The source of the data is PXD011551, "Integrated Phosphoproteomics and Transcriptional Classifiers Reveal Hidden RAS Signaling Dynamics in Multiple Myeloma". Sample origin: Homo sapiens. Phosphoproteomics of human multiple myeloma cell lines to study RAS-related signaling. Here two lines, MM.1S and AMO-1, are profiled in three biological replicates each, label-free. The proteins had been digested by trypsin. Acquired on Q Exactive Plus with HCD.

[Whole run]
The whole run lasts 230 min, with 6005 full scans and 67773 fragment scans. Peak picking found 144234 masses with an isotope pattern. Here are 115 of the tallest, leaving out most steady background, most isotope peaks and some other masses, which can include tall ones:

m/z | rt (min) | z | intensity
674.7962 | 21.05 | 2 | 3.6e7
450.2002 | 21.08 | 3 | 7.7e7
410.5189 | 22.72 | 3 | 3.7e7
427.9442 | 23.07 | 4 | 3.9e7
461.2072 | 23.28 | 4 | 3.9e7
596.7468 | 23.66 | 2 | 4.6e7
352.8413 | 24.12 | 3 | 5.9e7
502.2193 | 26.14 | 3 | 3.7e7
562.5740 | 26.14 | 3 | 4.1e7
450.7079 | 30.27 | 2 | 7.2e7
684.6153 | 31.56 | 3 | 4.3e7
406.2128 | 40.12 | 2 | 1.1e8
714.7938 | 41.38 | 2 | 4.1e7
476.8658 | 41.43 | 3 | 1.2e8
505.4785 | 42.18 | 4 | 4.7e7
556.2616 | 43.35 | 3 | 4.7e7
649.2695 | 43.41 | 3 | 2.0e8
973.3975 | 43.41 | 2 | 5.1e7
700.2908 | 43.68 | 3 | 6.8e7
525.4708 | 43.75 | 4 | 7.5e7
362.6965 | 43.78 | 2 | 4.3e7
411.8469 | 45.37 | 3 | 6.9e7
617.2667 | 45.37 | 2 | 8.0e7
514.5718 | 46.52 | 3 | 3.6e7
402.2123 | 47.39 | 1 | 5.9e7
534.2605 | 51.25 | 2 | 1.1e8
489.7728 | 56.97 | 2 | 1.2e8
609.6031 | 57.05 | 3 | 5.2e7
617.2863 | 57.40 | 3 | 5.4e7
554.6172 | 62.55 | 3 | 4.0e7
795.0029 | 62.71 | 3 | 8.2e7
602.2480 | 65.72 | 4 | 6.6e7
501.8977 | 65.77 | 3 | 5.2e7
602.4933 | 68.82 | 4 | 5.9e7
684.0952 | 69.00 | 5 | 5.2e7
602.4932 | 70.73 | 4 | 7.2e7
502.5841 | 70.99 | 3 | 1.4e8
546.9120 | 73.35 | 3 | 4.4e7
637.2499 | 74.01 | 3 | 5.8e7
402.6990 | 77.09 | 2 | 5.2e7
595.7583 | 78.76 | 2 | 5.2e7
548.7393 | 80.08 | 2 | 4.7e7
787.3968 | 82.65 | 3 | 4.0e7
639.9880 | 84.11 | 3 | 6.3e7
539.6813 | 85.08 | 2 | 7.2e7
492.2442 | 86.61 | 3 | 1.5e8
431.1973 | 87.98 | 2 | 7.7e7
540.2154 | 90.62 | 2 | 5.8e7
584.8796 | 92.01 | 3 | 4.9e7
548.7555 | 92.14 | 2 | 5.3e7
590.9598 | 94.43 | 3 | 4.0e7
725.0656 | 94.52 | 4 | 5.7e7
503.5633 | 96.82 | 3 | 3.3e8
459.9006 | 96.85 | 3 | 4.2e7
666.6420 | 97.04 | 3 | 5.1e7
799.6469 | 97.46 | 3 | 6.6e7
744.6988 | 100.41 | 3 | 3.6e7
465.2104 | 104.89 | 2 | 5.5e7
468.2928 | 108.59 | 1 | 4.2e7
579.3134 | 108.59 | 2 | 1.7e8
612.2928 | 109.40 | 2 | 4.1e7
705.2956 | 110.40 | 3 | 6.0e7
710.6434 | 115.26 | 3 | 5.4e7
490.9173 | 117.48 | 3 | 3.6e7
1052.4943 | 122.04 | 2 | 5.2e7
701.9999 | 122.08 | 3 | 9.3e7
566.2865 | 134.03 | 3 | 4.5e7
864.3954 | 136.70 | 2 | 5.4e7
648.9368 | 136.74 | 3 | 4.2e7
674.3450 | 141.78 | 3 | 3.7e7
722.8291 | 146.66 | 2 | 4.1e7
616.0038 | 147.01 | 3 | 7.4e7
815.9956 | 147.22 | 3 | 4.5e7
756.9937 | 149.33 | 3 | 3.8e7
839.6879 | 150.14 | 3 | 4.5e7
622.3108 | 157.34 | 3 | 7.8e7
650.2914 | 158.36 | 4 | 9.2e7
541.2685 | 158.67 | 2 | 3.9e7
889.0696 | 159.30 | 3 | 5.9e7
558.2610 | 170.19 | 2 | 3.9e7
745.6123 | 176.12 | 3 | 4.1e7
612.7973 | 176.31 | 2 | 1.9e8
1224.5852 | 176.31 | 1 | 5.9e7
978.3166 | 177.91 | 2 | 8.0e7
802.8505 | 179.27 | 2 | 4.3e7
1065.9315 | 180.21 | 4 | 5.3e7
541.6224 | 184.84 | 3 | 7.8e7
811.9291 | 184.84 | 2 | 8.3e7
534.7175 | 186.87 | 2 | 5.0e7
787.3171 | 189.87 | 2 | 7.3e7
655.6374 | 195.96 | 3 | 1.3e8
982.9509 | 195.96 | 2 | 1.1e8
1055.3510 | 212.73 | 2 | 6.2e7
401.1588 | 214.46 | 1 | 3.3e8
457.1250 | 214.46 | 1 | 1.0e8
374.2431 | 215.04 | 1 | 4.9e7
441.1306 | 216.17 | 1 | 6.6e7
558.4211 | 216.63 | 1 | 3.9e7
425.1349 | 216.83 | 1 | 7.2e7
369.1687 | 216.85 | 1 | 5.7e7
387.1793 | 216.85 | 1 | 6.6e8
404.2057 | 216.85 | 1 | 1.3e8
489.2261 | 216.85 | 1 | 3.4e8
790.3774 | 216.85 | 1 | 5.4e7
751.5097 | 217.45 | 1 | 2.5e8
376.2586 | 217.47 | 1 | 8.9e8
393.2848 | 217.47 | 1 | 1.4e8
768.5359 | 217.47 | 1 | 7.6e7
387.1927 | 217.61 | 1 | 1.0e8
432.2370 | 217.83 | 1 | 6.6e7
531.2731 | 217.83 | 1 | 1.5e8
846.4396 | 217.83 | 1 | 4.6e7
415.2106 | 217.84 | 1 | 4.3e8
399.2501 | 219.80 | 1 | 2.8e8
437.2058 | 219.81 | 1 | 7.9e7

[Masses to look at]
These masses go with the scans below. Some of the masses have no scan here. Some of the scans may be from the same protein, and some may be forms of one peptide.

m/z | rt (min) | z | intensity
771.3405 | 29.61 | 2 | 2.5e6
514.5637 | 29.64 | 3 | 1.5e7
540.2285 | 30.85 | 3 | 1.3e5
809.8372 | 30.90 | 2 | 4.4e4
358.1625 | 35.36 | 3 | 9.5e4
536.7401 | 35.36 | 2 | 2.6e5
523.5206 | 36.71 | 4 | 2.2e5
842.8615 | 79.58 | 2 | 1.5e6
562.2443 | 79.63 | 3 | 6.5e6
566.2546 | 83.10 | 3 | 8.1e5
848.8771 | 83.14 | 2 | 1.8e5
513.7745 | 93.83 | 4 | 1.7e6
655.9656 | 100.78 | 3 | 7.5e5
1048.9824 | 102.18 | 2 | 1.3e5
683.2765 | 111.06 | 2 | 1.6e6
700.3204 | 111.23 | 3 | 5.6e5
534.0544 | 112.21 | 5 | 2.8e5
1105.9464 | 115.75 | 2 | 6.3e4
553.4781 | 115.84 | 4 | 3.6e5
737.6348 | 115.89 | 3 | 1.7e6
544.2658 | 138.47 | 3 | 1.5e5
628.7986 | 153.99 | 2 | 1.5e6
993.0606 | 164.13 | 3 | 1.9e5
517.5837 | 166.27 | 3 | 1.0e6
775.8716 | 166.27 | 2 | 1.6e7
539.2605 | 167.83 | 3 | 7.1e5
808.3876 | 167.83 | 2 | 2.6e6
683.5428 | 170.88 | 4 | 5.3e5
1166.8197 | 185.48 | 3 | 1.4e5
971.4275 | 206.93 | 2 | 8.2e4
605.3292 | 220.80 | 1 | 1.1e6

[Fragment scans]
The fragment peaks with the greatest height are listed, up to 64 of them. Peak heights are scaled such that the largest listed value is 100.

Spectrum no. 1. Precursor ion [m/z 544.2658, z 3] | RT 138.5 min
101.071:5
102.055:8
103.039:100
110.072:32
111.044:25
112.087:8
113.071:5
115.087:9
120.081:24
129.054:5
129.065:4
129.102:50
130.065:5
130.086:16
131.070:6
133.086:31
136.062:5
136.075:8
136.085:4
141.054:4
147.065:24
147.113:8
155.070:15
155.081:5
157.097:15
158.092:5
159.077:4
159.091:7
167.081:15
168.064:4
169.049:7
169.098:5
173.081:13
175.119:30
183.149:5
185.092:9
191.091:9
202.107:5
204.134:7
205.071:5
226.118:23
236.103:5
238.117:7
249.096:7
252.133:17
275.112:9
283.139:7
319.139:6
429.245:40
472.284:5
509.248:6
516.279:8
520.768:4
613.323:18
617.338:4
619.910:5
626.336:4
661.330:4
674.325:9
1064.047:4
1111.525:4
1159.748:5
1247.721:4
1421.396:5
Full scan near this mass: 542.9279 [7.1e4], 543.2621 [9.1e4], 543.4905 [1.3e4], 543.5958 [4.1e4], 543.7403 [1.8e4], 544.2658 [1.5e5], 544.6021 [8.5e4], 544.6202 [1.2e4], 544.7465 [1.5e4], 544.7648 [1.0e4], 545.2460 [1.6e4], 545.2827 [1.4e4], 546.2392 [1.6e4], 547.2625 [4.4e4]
Candidate peptides:
* GAPSS(ph)PATGVLPSPQGK (confidence 0.60)
* GAPSSPAT(ph)GVLPSPQGK (confidence 0.15)
* GAPS(ph)SPATGVLPSPQGK (confidence 0.15)
Protein: Nucleoporin NUP188 (NUP188, Q5SRE5)
Fragment matches (top candidate):
  101.07 a2+
  129.07 b2+
  129.10 y1-H2O+
  130.09 y1-NH3+
  147.11 y1+
  204.13 y2+
  226.12 b3+
  429.25 y4+
  516.28 y5+
  613.32 y6+

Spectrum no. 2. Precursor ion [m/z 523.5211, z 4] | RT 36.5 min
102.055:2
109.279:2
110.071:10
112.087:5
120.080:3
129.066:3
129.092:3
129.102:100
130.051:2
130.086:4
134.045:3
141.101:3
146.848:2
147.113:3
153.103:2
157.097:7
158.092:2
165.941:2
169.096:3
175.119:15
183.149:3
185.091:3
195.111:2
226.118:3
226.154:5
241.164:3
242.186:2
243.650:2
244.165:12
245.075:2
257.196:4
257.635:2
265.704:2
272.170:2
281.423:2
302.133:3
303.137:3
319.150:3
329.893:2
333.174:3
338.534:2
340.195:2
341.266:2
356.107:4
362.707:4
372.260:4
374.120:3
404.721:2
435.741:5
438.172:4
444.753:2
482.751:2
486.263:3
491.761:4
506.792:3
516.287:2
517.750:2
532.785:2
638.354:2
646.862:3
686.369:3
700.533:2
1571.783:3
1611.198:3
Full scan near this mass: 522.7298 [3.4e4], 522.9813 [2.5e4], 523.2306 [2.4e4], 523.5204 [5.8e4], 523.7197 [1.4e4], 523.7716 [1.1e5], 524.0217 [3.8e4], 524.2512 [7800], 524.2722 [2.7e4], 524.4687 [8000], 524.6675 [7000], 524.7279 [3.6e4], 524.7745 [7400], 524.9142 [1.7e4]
Candidate peptides: no peptide assigned

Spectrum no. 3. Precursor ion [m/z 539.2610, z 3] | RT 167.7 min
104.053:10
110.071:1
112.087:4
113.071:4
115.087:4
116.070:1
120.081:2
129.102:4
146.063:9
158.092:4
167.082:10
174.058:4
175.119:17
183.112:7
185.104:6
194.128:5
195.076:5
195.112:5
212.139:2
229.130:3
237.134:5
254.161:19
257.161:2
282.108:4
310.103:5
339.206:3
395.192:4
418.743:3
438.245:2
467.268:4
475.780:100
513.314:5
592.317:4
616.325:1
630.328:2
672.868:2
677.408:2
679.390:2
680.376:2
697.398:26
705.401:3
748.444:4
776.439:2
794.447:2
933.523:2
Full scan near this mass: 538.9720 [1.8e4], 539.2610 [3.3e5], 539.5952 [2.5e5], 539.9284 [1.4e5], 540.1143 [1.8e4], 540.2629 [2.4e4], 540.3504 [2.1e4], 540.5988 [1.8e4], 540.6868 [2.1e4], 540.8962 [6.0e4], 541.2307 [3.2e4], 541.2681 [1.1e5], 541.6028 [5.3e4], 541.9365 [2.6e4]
Candidate peptides:
* (ac)-MIS(ph)PDPRPSPGLAR (confidence 0.90)
Protein: TRAF3-interacting JNK-activating modulator (TRAF3IP3, Q9Y228)
Fragment matches:
  104.05 imm(M)
  112.09 imm(R-NH3)
  146.06 a1+
  158.09 y1-NH3+
  174.06 b1+
  175.12 y1+
  229.13 y2-NH3+
  254.16 internal PR
  257.16 y5++
  418.74 y8-NH3++
  438.25 internal PRPS
  467.27 y9-NH3++
  475.78 y9++
  513.31 y5+
  592.32 internal PRPSPG
  616.33 y12-H3PO4++
  672.87 y13-H3PO4++
  679.39 y7-H2O+
  680.38 y7-NH3+
  697.40 y7+
  933.52 y9-NH3+

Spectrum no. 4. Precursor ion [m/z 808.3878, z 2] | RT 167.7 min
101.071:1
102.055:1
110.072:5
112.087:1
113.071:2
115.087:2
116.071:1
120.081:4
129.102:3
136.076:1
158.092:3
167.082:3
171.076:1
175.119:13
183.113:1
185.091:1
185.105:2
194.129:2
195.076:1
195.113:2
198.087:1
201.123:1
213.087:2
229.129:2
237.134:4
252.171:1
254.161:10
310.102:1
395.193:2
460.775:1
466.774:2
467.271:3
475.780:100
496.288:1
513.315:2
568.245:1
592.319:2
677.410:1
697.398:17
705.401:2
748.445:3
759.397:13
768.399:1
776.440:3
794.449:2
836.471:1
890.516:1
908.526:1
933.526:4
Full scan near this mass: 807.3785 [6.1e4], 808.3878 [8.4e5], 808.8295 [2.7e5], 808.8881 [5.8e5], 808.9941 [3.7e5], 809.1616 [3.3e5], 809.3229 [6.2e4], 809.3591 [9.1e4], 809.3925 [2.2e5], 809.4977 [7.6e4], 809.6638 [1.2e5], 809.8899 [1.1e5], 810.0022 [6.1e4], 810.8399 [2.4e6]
Same neutral mass as scan 3, at another charge and at about the same time. Recurring here: scan 3's y1+, y5+, y7+ and y9++.
Candidate peptides:
* (ac)-MIS(ph)PDPRPSPGLAR (confidence 0.90)
Protein: TRAF3-interacting JNK-activating modulator (TRAF3IP3, Q9Y228)
Fragment matches:
  112.09 imm(R-NH3)
  158.09 y1-NH3+
  167.08 internal PS-H2O
  175.12 y1+
  185.09 internal PS
  213.09 internal PD
  229.13 y2-NH3+
  254.16 internal PR
  466.77 y9-H2O++
  467.27 y9-NH3++
  475.78 y9++
  496.29 y5-NH3+
  513.32 y5+
  568.25 b5-H3PO4+
  592.32 internal PRPSPG
  697.40 y7+
  759.40 precursor-H3PO4++
  836.47 y8-NH3+
  933.53 y9-NH3+

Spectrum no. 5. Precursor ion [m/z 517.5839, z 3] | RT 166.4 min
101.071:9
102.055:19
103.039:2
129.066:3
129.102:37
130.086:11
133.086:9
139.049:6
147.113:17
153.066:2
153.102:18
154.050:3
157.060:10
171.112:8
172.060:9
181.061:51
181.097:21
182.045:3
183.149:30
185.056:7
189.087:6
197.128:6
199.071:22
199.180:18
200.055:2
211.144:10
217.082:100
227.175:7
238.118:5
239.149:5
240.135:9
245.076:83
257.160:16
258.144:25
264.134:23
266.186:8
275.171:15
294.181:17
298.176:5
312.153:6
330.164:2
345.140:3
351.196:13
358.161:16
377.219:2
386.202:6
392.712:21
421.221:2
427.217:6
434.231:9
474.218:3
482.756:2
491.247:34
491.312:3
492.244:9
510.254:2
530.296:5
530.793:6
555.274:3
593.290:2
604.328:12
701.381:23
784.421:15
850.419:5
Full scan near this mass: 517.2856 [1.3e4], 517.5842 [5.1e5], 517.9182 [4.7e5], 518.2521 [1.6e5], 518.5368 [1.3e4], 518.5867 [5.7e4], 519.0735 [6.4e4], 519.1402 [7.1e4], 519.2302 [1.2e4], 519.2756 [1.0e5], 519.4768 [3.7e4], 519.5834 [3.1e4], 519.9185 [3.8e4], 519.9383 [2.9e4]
Candidate peptides:
* DEILPTT(ph)PISEQK (confidence 0.98)
Protein: Small ribosomal subunit protein uS3 (RPS3, P23396)
Fragment matches:
  101.07 imm(Q)
  102.06 imm(E)
  129.10 y1-H2O+
  130.09 y1-NH3+
  147.11 y1+
  183.15 internal LP-CO
  199.18 internal IL-CO
  211.14 internal LP
  217.08 a2+
  227.18 internal IL
  245.08 b2+
  257.16 y2-H2O+
  258.14 y2-NH3+
  275.17 y2+
  298.18 internal PIS
  330.16 a3+
  345.14 internal SEQ
  351.20 y6++
  358.16 b3+
  386.20 y3-H2O+
  392.71 y7-H3PO4++
  427.22 internal PISE
  474.22 y4-NH3+
  491.25 y4+
  555.27 internal PISEQ
  604.33 y5+
  701.38 y6+
  784.42 y7-H3PO4+

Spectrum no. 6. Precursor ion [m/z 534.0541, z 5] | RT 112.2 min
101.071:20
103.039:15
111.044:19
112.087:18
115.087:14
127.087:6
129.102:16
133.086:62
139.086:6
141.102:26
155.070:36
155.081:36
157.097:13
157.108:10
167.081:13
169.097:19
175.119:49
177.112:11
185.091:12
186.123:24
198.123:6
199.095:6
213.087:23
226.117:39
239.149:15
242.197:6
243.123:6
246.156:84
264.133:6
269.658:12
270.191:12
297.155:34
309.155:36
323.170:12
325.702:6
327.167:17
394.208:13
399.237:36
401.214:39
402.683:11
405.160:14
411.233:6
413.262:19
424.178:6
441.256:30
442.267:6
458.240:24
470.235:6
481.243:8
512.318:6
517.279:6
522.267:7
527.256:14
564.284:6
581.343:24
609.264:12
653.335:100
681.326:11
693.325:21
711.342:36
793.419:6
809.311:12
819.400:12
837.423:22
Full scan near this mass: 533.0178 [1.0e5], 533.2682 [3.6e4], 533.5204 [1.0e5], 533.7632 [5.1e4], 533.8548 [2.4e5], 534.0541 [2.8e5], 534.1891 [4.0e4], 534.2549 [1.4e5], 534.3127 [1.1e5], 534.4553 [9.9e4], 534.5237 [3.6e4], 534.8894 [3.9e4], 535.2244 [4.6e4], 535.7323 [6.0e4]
Candidate peptides:
* VRGGAPDPSPGATATPGAPAQPSS(ph)PDAR picked at isotope +1 (confidence 0.90)
Protein: Zinc finger and BTB domain-containing protein 7A (ZBTB7A, O95365)
Fragment matches:
  101.07 imm(Q)
  112.09 imm(R-NH3)
  157.11 y1-H2O+
  175.12 y1+
  226.12 internal GAP
  239.15 b2-NH3+
  246.16 y2+
  264.13 y5-H3PO4++
  269.66 b6++
  297.16 internal PAQ
  323.17 internal PGAP
  327.17 b7++
  394.21 internal PAQP
  405.16 y7++
  413.26 a5+
  441.26 b5+
  458.24 y4+
  481.24 internal PAQPS
  522.27 internal PGAPAQ
  527.26 y5-H3PO4+
  653.34 b7+
  711.34 y7-H3PO4+
  809.31 y7+
  819.40 b9-H2O+
  837.42 b9+

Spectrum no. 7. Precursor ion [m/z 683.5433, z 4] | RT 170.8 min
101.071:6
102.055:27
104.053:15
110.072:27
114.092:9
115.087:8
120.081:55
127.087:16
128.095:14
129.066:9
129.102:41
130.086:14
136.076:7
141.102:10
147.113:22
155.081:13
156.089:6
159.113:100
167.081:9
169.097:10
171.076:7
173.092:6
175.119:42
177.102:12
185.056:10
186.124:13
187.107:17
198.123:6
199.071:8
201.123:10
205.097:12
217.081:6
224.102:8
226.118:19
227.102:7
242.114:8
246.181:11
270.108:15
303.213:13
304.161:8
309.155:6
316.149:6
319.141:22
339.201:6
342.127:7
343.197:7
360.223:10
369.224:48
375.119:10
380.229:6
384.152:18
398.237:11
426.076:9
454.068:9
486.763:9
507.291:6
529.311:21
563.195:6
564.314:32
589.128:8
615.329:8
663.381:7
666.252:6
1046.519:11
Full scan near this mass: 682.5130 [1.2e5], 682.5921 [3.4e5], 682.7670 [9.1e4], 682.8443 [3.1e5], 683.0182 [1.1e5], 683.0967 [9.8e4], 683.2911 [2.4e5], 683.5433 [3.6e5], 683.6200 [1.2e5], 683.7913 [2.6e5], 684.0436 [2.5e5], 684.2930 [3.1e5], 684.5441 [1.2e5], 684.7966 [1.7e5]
Candidate peptides: not identified

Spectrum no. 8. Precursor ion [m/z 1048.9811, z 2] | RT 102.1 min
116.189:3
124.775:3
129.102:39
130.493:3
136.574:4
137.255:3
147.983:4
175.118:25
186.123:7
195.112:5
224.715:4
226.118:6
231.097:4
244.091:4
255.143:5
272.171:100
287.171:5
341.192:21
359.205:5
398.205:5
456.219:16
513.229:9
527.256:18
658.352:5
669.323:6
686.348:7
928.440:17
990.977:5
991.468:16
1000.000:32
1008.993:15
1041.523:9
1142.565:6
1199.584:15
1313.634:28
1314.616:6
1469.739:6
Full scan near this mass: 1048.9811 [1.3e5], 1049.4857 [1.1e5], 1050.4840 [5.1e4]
Candidate peptides:
* KGTENGVNGTLTSNVADS(ph)PR (confidence 0.99)
Protein: Translocating chain-associated membrane protein 1 (TRAM1, Q15629)
Fragment matches:
  175.12 y1+
  186.12 b2+
  231.10 internal TE
  244.09 internal EN
  255.14 y2-NH3+
  272.17 y2+
  287.17 b3+
  341.19 y3-H3PO4+
  398.21 b4-H2O+
  456.22 y4-H3PO4+
  513.23 b5-NH3+
  527.26 y5-H3PO4+
  658.35 a7+
  669.32 b7-NH3+
  686.35 b7+
  928.44 y9-H3PO4+
  1000.00 precursor-H3PO4++
  1041.52 y10-H3PO4+
  1313.63 y13-H3PO4+
  1469.74 y15-H3PO4+

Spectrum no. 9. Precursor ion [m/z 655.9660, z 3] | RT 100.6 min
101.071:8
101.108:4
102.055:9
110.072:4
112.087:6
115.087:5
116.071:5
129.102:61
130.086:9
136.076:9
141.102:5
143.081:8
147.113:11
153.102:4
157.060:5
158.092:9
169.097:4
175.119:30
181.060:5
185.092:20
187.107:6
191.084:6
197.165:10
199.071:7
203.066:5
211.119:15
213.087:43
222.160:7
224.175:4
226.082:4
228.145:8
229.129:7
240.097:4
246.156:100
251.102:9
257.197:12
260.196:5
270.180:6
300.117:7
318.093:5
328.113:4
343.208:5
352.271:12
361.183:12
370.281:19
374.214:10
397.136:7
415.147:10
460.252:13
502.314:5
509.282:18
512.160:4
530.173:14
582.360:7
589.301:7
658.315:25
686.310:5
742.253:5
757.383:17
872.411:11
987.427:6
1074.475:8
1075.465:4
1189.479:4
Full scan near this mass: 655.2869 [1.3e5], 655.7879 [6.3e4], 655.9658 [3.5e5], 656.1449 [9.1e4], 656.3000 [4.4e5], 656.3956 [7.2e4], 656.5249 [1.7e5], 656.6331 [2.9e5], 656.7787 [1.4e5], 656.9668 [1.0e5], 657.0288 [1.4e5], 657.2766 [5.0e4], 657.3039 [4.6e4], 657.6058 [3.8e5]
Candidate peptides:
* KKIPDPDSDDVS(ph)EVDAR (confidence 0.99)
Protein: SWI/SNF-related matrix-associated actin-dependent regulator of chromatin subfamily A member 4 (SMARCA4, P51532)
Fragment matches:
  101.11 a1+
  102.06 imm(E)
  112.09 imm(R-NH3)
  129.10 b2++
  158.09 y1-NH3+
  175.12 y1+
  185.09 internal PD-CO
  203.07 internal DS
  213.09 internal PD
  228.15 y2-H2O+
  229.13 y2-NH3+
  246.16 y2+
  257.20 b2+
  300.12 internal PDS
  318.09 internal DSD
  328.11 internal DPD
  352.27 b3-H2O+
  361.18 y3+
  370.28 b3+
  415.15 internal DPDS
  460.25 y4+
  530.17 internal PDSDD
  582.36 b5+
  658.32 y6-H3PO4+
  757.38 y7-H3PO4+
  872.41 y8-H3PO4+
  1074.48 y10-H3PO4+

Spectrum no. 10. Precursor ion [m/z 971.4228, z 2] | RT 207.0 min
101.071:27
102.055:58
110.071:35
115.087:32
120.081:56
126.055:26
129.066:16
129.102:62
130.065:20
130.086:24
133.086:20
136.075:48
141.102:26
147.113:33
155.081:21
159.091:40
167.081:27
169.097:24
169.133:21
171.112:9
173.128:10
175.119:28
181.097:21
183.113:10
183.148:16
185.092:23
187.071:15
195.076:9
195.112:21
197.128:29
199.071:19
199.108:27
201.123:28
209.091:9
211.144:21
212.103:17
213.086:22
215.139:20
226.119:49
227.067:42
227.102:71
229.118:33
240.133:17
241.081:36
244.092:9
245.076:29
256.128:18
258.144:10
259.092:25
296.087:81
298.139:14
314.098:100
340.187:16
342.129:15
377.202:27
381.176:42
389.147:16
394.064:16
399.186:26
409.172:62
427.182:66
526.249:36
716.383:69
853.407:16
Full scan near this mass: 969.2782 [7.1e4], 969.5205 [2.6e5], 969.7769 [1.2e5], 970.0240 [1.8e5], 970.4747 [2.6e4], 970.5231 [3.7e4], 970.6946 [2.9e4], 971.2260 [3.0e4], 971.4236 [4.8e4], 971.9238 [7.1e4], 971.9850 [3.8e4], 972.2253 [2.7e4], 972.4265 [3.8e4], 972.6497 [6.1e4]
Candidate peptides:
* (ac)-S(ph)DSLVVC(cam)EVDPELTEK (confidence 0.70)
* (ac)-SDS(ph)LVVC(cam)EVDPELTEK (confidence 0.20)
Protein: Glia maturation factor gamma (GMFG, O60234)
Fragment matches (top candidate):
  102.06 imm(E)
  129.10 y1-H2O+
  130.09 y1-NH3+
  147.11 y1+
  227.07 b2-H3PO4+
  258.14 y2-H2O+
  314.10 b3-H3PO4+
  340.19 internal PEL
  342.13 internal DPE
  377.20 y3+
  389.15 internal VC(cam)E
  394.06 b3-H2O+
  427.18 b4-H3PO4+
  526.25 b5-H3PO4+
  716.38 y6+

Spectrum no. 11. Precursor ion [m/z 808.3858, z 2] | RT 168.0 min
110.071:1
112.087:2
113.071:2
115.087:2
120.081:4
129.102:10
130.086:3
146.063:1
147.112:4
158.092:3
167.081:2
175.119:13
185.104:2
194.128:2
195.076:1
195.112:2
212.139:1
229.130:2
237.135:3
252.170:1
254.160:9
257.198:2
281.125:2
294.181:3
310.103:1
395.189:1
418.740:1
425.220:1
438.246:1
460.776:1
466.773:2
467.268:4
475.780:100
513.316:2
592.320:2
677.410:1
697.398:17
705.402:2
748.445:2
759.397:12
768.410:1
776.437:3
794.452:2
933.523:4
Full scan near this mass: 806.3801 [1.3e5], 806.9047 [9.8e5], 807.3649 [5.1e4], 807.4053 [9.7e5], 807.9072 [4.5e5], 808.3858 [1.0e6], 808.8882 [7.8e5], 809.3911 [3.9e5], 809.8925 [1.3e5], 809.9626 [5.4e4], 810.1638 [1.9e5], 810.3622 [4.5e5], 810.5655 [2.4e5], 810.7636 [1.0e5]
Same precursor as scan 4 and at about the same time. The peaks in common include scan 4's y1+, y5+, y7+ and y9++.
Candidate peptides:
* (ac)-MIS(ph)PDPRPSPGLAR (confidence 0.90)
Protein: TRAF3-interacting JNK-activating modulator (TRAF3IP3, Q9Y228)
Fragment matches:
  112.09 imm(R-NH3)
  146.06 a1+
  158.09 y1-NH3+
  175.12 y1+
  229.13 y2-NH3+
  254.16 internal PR
  418.74 y8-NH3++
  438.25 internal PRPS
  466.77 y9-H2O++
  467.27 y9-NH3++
  475.78 y9++
  513.32 y5+
  592.32 internal PRPSPG
  697.40 y7+
  759.40 precursor-H3PO4++
  933.52 y9-NH3+

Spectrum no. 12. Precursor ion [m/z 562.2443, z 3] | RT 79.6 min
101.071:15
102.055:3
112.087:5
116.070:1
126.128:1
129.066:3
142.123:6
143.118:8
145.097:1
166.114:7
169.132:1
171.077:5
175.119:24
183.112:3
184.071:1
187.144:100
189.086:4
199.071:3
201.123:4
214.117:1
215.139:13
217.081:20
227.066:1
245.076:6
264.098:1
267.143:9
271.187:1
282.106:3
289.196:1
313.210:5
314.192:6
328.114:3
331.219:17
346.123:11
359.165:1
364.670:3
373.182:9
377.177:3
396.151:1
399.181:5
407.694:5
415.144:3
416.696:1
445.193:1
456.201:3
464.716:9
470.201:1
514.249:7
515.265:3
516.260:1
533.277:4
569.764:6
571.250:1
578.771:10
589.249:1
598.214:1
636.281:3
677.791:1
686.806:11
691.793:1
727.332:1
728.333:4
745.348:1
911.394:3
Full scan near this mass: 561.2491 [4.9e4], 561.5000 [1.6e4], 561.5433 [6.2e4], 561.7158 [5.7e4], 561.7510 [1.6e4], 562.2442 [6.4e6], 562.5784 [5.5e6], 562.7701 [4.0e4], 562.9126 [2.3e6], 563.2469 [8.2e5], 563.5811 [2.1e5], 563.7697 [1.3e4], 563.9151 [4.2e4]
Candidate peptides:
* TLTDEVNS(ph)PDSDRR (confidence 0.99)
Protein: SWI/SNF complex subunit SMARCC2 (SMARCC2, Q8TAQ2)
Fragment matches:
  102.06 imm(E)
  112.09 imm(R-NH3)
  166.11 y2++
  175.12 y1+
  187.14 a2+
  189.09 internal TD-CO
  199.07 internal TD-H2O
  214.12 internal VN
  215.14 b2+
  217.08 internal TD
  227.07 internal DE-H2O
  245.08 internal DE
  267.14 y4++
  313.21 y2-H2O+
  314.19 y2-NH3+
  328.11 internal TDE-H2O
  331.22 y2+
  346.12 internal TDE
  359.17 internal SDR
  364.67 y6-NH3++
  373.18 y6++
  407.69 y7-H3PO4++
  415.14 internal PDSD
  445.19 internal TDEV
  464.72 y8-H3PO4++
  514.25 y9-H3PO4++
  515.27 y4-H2O+
  533.28 y4+
  571.25 internal PDSDR
  578.77 y10-H3PO4++
  636.28 y11-H3PO4++
  686.81 y12-H3PO4++
  728.33 y6-NH3+

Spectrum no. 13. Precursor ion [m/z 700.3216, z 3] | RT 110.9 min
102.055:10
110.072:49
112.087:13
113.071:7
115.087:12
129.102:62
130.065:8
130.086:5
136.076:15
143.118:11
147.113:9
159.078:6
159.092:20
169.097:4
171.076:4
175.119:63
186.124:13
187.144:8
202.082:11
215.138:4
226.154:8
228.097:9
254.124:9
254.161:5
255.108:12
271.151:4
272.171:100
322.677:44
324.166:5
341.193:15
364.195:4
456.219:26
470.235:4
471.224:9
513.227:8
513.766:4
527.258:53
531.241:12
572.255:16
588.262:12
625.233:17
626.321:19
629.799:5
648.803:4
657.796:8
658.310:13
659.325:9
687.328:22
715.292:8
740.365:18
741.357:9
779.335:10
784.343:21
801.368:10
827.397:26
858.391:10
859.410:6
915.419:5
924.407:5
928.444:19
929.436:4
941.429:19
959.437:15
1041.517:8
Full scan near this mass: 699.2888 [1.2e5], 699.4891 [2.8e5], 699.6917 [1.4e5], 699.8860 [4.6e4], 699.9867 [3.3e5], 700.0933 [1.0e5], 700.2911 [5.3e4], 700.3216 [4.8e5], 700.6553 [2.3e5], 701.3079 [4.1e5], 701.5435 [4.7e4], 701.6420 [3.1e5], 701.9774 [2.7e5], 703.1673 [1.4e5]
Candidate peptides:
* KGTEN(deam)GVNGTLT(ph)SNVADSPR picked at isotope +1 (confidence 0.50)
* KGTENGVNGTLTSNVADS(ph)PR picked at isotope +2 (confidence 0.05)
Protein: Translocating chain-associated membrane protein 1 (TRAM1, Q15629), if the peptide is right
Fragment matches (top candidate):
  102.06 imm(E)
  112.09 imm(R-NH3)
  159.08 internal GT
  169.10 b2-NH3+
  175.12 y1+
  186.12 b2+
  187.14 internal TL-CO
  202.08 internal SN
  215.14 internal TL
  254.16 y2-H2O+
  272.17 y2+
  341.19 y3-H2O+
  456.22 y4-H2O+
  471.22 b10-H2O++
  513.23 b5-H2O+
  527.26 y5-H2O+
  531.24 b5+
  588.26 b6+
  626.32 y6-H2O+
  687.33 b7+
  740.37 y7-H2O+
  741.36 y7-NH3+
  784.34 b8-NH3+
  801.37 b8+
  827.40 y8-H2O+
  858.39 b9+
  928.44 y9-H3PO4+
  941.43 b10-H2O+
  959.44 b10+

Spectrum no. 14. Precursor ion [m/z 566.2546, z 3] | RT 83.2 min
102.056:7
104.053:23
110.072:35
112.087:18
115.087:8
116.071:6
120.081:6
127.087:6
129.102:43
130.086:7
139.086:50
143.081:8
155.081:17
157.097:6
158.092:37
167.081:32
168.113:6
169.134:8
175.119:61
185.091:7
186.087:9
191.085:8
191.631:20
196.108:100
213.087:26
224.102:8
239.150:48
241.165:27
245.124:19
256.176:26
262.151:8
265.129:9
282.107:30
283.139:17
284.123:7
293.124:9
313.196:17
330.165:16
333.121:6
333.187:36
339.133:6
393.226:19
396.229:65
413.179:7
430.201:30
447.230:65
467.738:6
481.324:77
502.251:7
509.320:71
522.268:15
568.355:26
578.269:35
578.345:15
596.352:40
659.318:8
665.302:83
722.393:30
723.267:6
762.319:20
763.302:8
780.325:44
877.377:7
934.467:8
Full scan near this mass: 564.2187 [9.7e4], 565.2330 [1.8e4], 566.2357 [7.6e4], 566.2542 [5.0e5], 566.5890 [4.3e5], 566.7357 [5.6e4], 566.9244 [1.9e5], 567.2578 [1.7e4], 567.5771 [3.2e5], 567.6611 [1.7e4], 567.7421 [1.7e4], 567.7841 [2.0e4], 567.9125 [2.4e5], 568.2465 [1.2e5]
Candidate peptides:
* VRGPVSGS(ph)PDSMNASR (confidence 0.95)
Protein: Inhibitor of nuclear factor kappa-B kinase subunit beta (IKBKB, O14920)
Fragment matches:
  104.05 imm(M)
  112.09 imm(R-NH3)
  120.08 b2-NH3++
  127.09 internal GP-CO
  155.08 internal GP
  158.09 y1-NH3+
  175.12 y1+
  185.09 internal PD-CO
  186.09 internal NA
  213.09 internal PD
  239.15 b2-NH3+
  245.12 y2-NH3+
  256.18 b2+
  262.15 y2+
  313.20 b3+
  333.12 internal SMN
  333.19 y3+
  393.23 b4-NH3+
  430.20 y4-NH3+
  447.23 y4+
  467.74 b10-H3PO4++
  481.32 a5+
  509.32 b5+
  568.36 a6+
  578.27 y5+
  578.35 b6-H2O+
  596.35 b6+
  665.30 y6+
  722.39 b8-H3PO4+
  762.32 y7-H2O+
  763.30 y7-NH3+
  780.33 y7+
  877.38 y8+
  934.47 b10-H3PO4+

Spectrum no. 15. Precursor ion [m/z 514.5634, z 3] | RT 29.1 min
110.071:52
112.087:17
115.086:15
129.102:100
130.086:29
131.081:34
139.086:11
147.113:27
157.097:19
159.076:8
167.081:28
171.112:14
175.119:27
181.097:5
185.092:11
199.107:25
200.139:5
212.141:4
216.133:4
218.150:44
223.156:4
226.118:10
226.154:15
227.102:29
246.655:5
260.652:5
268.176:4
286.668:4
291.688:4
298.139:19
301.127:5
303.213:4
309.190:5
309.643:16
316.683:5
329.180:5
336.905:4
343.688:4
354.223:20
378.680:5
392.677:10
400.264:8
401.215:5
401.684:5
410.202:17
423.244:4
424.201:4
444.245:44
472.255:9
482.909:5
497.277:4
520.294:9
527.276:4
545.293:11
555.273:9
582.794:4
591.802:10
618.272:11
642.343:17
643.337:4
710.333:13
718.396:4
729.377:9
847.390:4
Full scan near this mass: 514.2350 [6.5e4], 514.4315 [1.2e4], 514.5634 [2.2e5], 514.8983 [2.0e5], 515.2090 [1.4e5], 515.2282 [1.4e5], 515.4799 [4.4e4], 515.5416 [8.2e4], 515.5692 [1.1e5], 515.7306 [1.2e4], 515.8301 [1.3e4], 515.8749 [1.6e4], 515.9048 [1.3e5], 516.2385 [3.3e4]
Candidate peptides:
* KRS(ph)PS(ph)PSPTPEAK (confidence 0.99)
Protein: SWI/SNF complex subunit SMARCC2 (SMARCC2, Q8TAQ2)
Fragment matches:
  112.09 imm(R-NH3)
  129.10 y1-H2O+
  130.09 y1-NH3+
  147.11 y1+
  200.14 y2-H2O+
  218.15 y2+
  268.18 b2-NH3+
  298.14 internal PEA
  309.64 b5-H3PO4++
  329.18 y3-H2O+
  354.22 b3-H3PO4+
  401.68 b7-H3PO4++
  444.25 y4+
  527.28 y5-H2O+
  545.29 y5+
  618.27 b5-H3PO4+
  642.34 y6+
  729.38 y7+

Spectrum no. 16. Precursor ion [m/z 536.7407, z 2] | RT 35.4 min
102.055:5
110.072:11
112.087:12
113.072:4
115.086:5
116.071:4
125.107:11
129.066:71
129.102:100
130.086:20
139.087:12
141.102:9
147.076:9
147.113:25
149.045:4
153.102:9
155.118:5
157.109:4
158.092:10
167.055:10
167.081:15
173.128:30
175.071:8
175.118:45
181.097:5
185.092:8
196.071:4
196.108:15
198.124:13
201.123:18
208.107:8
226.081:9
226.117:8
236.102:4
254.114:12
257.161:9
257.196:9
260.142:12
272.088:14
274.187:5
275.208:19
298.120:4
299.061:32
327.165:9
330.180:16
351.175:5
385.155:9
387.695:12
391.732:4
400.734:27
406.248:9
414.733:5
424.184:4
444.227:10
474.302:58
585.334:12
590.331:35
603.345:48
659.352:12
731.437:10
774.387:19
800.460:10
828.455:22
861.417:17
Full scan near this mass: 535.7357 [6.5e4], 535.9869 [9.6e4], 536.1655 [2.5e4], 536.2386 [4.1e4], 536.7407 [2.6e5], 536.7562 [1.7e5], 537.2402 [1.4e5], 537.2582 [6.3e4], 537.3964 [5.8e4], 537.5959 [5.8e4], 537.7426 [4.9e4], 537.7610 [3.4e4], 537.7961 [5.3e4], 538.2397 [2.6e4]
Candidate peptides:
* LSDS(ph)PSMKK (confidence 0.99)
Protein: Polymerase delta-interacting protein 3 (POLDIP3, Q9BY77)
Fragment matches:
  129.10 y1-H2O+
  130.09 y1-NH3+
  147.11 y1+
  173.13 a2+
  201.12 b2+
  257.20 y2-H2O+
  275.21 y2+
  330.18 y6-H3PO4++
  387.70 y7-H3PO4++
  406.25 y3+
  444.23 internal PSMK
  590.33 y5+
  659.35 y6-H3PO4+
  774.39 y7-H3PO4+
  861.42 y8-H3PO4+

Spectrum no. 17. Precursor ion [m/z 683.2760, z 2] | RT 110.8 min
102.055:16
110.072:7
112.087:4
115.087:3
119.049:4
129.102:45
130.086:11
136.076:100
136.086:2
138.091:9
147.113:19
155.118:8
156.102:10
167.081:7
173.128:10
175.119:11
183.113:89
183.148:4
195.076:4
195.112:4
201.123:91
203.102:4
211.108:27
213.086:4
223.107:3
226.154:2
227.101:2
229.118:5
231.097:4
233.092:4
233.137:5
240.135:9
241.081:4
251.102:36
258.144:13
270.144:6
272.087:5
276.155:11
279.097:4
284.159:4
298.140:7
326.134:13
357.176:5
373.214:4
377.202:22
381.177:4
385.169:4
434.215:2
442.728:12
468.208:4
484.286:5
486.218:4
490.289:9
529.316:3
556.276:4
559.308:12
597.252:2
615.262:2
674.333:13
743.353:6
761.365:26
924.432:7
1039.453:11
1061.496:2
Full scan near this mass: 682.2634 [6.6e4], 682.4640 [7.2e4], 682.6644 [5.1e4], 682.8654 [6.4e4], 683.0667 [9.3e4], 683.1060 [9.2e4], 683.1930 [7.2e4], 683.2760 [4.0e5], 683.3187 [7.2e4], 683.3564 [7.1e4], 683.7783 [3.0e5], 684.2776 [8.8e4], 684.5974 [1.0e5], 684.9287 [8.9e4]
Candidate peptides:
* EVDYSDS(ph)LTEK (confidence 0.95)
* EVDYS(ph)DSLTEK (confidence 0.05)
Protein: SWI/SNF-related matrix-associated actin-dependent regulator of chromatin subfamily A member 4 (SMARCA4, P51532)
Fragment matches (top candidate):
  102.06 a1+
  129.10 y1-H2O+
  130.09 y1-NH3+
  136.08 imm(Y)
  147.11 y1+
  201.12 a2+
  203.10 internal TE-CO
  211.11 b2-H2O+
  213.09 internal TE-H2O
  223.11 internal YS-CO
  229.12 b2+
  231.10 internal TE
  233.09 internal YS-H2O
  251.10 internal YS
  258.14 y2-H2O+
  276.16 y2+
  279.10 internal DY
  326.13 b3-H2O+
  377.20 y3+
  490.29 y4+
  559.31 y5-H3PO4+
  674.33 y6-H3PO4+
  761.37 y7-H3PO4+
  924.43 y8-H3PO4+
  1039.45 y9-H3PO4+

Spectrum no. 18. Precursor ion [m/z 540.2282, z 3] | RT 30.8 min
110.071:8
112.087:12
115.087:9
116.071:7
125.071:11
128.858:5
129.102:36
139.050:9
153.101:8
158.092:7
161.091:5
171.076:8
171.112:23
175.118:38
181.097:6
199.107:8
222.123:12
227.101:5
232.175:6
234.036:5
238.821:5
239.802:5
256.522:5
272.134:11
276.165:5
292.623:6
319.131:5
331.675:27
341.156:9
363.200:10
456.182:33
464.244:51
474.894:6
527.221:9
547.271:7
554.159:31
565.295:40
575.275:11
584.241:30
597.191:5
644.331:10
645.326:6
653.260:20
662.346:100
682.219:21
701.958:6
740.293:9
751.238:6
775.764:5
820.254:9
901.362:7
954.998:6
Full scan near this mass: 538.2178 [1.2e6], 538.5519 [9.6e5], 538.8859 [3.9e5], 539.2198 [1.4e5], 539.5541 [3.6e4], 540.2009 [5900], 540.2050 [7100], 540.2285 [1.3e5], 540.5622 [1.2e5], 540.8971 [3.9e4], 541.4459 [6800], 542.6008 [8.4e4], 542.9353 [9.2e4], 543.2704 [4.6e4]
Candidate peptides:
* RDS(ph)DAGSSTPTTSTR (confidence 0.99)
Protein: SWI/SNF-related matrix-associated actin-dependent regulator of chromatin subfamily A member 4 (SMARCA4, P51532)
Fragment matches:
  112.09 imm(R-NH3)
  158.09 y1-NH3+
  171.11 internal TP-CO
  175.12 y1+
  181.10 internal TP-H2O
  199.11 internal TP
  272.13 b2+
  276.17 y2+
  292.62 b6-H3PO4++
  331.68 y6++
  341.16 b3-H3PO4+
  363.20 y3+
  456.18 b4-H3PO4+
  464.24 y4+
  527.22 b5-H3PO4+
  554.16 b4+
  565.30 y5+
  584.24 b6-H3PO4+
  644.33 y6-H2O+
  645.33 y6-NH3+
  662.35 y6+
  682.22 b6+
  751.24 b7-H2O+

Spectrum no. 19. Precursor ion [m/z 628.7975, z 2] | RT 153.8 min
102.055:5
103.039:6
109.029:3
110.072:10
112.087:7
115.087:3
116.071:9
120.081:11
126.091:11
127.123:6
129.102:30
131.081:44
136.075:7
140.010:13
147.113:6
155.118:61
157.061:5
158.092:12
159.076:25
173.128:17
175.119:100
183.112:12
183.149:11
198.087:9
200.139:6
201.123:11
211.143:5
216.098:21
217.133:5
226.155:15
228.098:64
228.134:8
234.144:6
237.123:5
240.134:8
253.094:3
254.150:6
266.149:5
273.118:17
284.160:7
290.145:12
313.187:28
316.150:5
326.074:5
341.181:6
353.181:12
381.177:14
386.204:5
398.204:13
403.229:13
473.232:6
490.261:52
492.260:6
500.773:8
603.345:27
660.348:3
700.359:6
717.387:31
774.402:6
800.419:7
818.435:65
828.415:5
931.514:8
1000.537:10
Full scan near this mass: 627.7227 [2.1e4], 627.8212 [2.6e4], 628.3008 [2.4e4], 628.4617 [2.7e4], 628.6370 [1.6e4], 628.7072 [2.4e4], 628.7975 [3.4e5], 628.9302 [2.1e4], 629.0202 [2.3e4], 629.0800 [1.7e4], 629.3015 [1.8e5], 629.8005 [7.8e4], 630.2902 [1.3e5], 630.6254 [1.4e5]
Candidate peptides:
* SAS(ph)ITNLSLDR (confidence 0.99)
Protein: 1-phosphatidylinositol 3-phosphate 5-kinase (PIKFYVE, Q9Y2I7)
Fragment matches:
  112.09 imm(R-NH3)
  131.08 a2+
  158.09 y1-NH3+
  159.08 b2+
  173.13 internal LS-CO
  175.12 y1+
  183.11 internal LS-H2O
  198.09 internal TN-H2O
  200.14 internal NL-CO
  201.12 internal LS
  216.10 internal TN
  228.10 b3-H3PO4+
  228.13 internal NL
  273.12 y2-NH3+
  290.15 y2+
  316.15 internal SLD
  326.07 b3+
  341.18 b4-H3PO4+
  386.20 y3-NH3+
  403.23 y3+
  473.23 y4-NH3+
  490.26 y4+
  500.77 y9-H3PO4++
  603.35 y5+
  700.36 y6-NH3+
  717.39 y6+
  800.42 y7-H2O+
  818.44 y7+
  931.51 y8+
  1000.54 y9-H3PO4+

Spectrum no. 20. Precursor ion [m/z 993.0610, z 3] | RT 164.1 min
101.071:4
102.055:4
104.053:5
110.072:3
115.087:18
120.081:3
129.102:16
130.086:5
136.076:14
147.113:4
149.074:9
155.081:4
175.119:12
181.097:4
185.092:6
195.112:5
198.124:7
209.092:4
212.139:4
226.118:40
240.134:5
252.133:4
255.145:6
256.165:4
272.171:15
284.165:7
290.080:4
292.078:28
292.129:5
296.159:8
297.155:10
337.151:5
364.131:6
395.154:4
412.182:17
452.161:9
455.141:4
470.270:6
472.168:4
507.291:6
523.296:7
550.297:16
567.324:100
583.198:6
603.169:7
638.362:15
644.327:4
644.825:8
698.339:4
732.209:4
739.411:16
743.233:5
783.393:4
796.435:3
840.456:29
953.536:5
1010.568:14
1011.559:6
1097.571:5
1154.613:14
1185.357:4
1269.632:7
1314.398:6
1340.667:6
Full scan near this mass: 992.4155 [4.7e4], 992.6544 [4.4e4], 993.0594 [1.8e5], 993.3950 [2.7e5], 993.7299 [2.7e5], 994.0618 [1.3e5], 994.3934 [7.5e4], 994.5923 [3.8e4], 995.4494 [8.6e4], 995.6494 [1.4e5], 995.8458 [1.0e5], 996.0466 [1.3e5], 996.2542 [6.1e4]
Candidate peptides:
* MC(cam)YQC(cam)ES(ph)EDEPQADGSGLTTAPPTPR (confidence 0.99)
Protein: Vezatin (VEZT, Q9HBM0)
Fragment matches:
  101.07 imm(Q)
  102.06 imm(E)
  104.05 imm(M)
  136.08 imm(Y)
  175.12 y1+
  195.11 internal PP
  198.12 internal PQ-CO
  226.12 internal PQ
  255.15 y2-NH3+
  272.17 y2+
  284.17 y5++
  290.08 internal C(cam)E
  292.08 b2+
  292.13 internal YQ
  296.16 internal PPT
  297.16 internal PQA
  412.18 internal PQAD
  452.16 internal C(cam)YQ
  455.14 b3+
  470.27 y4+
  550.30 y5-NH3+
  567.32 y5+
  583.20 b4+
  638.36 y6+
  739.41 y7+
  743.23 b5+
  783.39 y16++
  840.46 y8+
  953.54 y9+
  1010.57 y10+
  1154.61 y12+
  1185.36 b9-H3PO4+
  1269.63 y13+
  1314.40 b10-H3PO4+
  1340.67 y14+

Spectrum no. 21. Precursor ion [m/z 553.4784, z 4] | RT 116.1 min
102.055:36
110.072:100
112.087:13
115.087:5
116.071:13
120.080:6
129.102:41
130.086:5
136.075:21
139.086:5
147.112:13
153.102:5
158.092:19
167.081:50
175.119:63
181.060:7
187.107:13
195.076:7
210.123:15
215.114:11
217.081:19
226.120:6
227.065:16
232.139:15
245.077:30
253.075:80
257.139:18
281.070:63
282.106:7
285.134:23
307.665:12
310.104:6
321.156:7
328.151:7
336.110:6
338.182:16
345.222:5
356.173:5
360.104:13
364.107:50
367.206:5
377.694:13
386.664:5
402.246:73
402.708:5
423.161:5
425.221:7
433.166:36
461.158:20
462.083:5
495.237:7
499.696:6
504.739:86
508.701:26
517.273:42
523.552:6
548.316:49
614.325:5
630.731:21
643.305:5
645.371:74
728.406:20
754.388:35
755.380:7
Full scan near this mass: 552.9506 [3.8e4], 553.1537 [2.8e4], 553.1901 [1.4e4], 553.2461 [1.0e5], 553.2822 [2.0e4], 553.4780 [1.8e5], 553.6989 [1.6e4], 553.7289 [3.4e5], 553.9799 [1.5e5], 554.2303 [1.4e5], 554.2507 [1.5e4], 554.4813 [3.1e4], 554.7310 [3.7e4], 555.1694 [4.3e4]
Candidate peptides:
* HFKDEDEDEDVAS(ph)PDGLGR (confidence 0.99)
Protein: Zinc finger and BTB domain-containing protein 7A (ZBTB7A, O95365)
Fragment matches:
  102.06 imm(E)
  110.07 imm(H)
  112.09 imm(R-NH3)
  120.08 imm(F)
  158.09 y1-NH3+
  175.12 y1+
  215.11 y2-NH3+
  232.14 y2+
  257.14 a2+
  285.13 b2+
  307.67 y6++
  345.22 y3+
  360.10 internal DED
  377.69 y8-H3PO4++
  386.66 b6++
  402.25 y4+
  499.70 b8-H2O++
  508.70 b8++
  517.27 y5+
  614.33 y6+
  630.73 b10++
  754.39 y8-H3PO4+

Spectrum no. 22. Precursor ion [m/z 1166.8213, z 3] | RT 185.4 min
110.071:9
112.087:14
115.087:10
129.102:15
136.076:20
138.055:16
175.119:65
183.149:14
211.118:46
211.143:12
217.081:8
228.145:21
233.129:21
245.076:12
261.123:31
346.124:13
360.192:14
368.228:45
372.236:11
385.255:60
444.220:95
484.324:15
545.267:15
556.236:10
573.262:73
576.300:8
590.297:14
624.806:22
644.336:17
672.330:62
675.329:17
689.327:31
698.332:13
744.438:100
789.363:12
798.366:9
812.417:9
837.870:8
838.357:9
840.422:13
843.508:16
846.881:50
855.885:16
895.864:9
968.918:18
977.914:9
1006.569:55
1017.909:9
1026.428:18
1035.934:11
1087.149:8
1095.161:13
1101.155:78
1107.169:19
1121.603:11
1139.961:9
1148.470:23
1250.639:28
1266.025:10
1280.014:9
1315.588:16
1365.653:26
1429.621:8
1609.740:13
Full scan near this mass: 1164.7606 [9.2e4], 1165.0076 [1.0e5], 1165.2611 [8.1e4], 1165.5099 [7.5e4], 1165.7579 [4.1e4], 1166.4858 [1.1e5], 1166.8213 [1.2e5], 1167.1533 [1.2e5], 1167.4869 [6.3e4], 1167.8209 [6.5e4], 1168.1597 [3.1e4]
Candidate peptides: not identified

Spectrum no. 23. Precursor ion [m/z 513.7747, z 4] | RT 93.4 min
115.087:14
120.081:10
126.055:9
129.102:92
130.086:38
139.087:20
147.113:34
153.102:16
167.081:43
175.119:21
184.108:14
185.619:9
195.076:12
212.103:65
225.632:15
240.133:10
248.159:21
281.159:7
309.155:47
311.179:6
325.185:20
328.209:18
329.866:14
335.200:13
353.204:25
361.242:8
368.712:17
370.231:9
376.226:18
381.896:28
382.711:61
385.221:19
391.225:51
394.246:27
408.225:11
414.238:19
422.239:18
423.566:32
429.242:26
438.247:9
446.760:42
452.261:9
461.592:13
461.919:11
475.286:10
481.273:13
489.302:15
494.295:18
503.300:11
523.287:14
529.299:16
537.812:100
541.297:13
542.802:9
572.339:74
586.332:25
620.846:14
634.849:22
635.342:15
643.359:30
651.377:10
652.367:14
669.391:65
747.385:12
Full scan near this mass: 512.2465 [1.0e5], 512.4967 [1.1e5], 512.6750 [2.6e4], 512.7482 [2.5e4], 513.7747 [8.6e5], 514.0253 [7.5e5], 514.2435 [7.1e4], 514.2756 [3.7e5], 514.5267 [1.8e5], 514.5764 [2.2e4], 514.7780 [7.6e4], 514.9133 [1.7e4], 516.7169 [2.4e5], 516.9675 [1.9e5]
Candidate peptides:
* RGRPPAEKLS(ph)PNPPNLTK (confidence 0.99)
Protein: SWI/SNF-related matrix-associated actin-dependent regulator of chromatin subfamily A member 4 (SMARCA4, P51532)
Fragment matches:
  129.10 y1-H2O+
  130.09 y1-NH3+
  147.11 y1+
  184.11 internal PN-CO
  185.62 b3++
  212.10 internal PN
  225.63 b4-NH3++
  248.16 y2+
  309.16 internal PNP
  325.19 internal PNL
  335.20 y6++
  353.20 b3-NH3+
  361.24 y3+
  370.23 b3+
  382.71 b7++
  422.24 internal PPNL
  438.25 b8-NH3++
  446.76 b8++
  475.29 y4+
  494.30 b9-H2O++
  503.30 b9++
  523.29 internal PPAEK
  537.81 b10-H3PO4++
  572.34 y5+
  586.33 b11-H3PO4++
  643.36 b12-H3PO4++
  651.38 y6-H2O+
  652.37 y6-NH3+
  669.39 y6+
  747.39 b7-NH3+

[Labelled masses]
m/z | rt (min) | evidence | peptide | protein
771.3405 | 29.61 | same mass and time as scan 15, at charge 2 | KRS(ph)PS(ph)PSPTPEAK | SMARCC2
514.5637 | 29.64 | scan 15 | KRS(ph)PS(ph)PSPTPEAK | SMARCC2
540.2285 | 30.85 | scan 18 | RDS(ph)DAGSSTPTTSTR | SMARCA4
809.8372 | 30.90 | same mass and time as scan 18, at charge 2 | RDS(ph)DAGSSTPTTSTR | SMARCA4
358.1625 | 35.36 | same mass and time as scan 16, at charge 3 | LSDS(ph)PSMKK | POLDIP3
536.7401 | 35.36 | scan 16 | LSDS(ph)PSMKK | POLDIP3
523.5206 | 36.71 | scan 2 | unknown | -
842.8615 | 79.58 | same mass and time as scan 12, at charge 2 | TLTDEVNS(ph)PDSDRR | SMARCC2
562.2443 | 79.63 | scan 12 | TLTDEVNS(ph)PDSDRR | SMARCC2
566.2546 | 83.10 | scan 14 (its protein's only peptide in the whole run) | VRGPVSGS(ph)PDSMNASR | IKBKB (rests on one peptide)
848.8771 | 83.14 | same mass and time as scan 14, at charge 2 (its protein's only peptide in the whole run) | VRGPVSGS(ph)PDSMNASR | IKBKB (rests on one peptide)
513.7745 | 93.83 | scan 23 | RGRPPAEKLS(ph)PNPPNLTK | SMARCA4
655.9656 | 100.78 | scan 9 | KKIPDPDSDDVS(ph)EVDAR | SMARCA4
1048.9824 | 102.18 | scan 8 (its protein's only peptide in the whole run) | KGTENGVNGTLTSNVADS(ph)PR | TRAM1 (rests on one peptide)
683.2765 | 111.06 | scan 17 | EVDYSDS(ph)LTEK (site uncertain) | SMARCA4
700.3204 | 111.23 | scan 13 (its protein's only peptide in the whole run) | KGTEN(deam)GVNGTLT(ph)SNVADSPR picked at isotope +1 (uncertain) | TRAM1, if the peptide is right (rests on one peptide)
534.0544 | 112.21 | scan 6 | VRGGAPDPSPGATATPGAPAQPSS(ph)PDAR picked at isotope +1 | ZBTB7A
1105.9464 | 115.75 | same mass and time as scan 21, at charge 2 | HFKDEDEDEDVAS(ph)PDGLGR | ZBTB7A
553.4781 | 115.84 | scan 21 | HFKDEDEDEDVAS(ph)PDGLGR | ZBTB7A
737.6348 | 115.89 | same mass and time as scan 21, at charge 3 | HFKDEDEDEDVAS(ph)PDGLGR | ZBTB7A
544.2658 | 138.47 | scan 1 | GAPSS(ph)PATGVLPSPQGK (site uncertain) | NUP188
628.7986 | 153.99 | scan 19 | SAS(ph)ITNLSLDR | PIKFYVE
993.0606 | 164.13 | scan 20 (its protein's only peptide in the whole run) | MC(cam)YQC(cam)ES(ph)EDEPQADGSGLTTAPPTPR | VEZT (rests on one peptide)
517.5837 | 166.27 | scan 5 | DEILPTT(ph)PISEQK | RPS3
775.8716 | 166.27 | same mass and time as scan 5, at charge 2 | DEILPTT(ph)PISEQK | RPS3
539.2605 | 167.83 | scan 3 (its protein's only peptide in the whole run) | (ac)-MIS(ph)PDPRPSPGLAR | TRAF3IP3 (rests on one peptide)
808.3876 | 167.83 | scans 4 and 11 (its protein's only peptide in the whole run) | (ac)-MIS(ph)PDPRPSPGLAR | TRAF3IP3 (rests on one peptide)
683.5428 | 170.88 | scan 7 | unknown | -
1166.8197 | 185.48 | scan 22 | unknown | -
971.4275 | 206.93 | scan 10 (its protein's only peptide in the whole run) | (ac)-S(ph)DSLVVC(cam)EVDPELTEK (site uncertain) | GMFG (rests on one peptide)
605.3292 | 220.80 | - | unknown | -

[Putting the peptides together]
- Scans 6 and 21: 2 peptides of Zinc finger and BTB domain-containing protein 7A (ZBTB7A, O95365). These scans cover residues 503-530 and 537-555 of its 584 residues.
- Scans 9, 17, 18 and 23: 4 peptides of SWI/SNF-related matrix-associated actin-dependent regulator of chromatin subfamily A member 4 (SMARCA4, P51532). These scans cover residues 688-704, 1376-1386, 1415-1429 and 1443-1460 of its 1647 residues.
- Scans 12 and 15: 2 peptides of SWI/SNF complex subunit SMARCC2 (SMARCC2, Q8TAQ2). These scans cover residues 276-289 and 300-312 of its 1214 residues.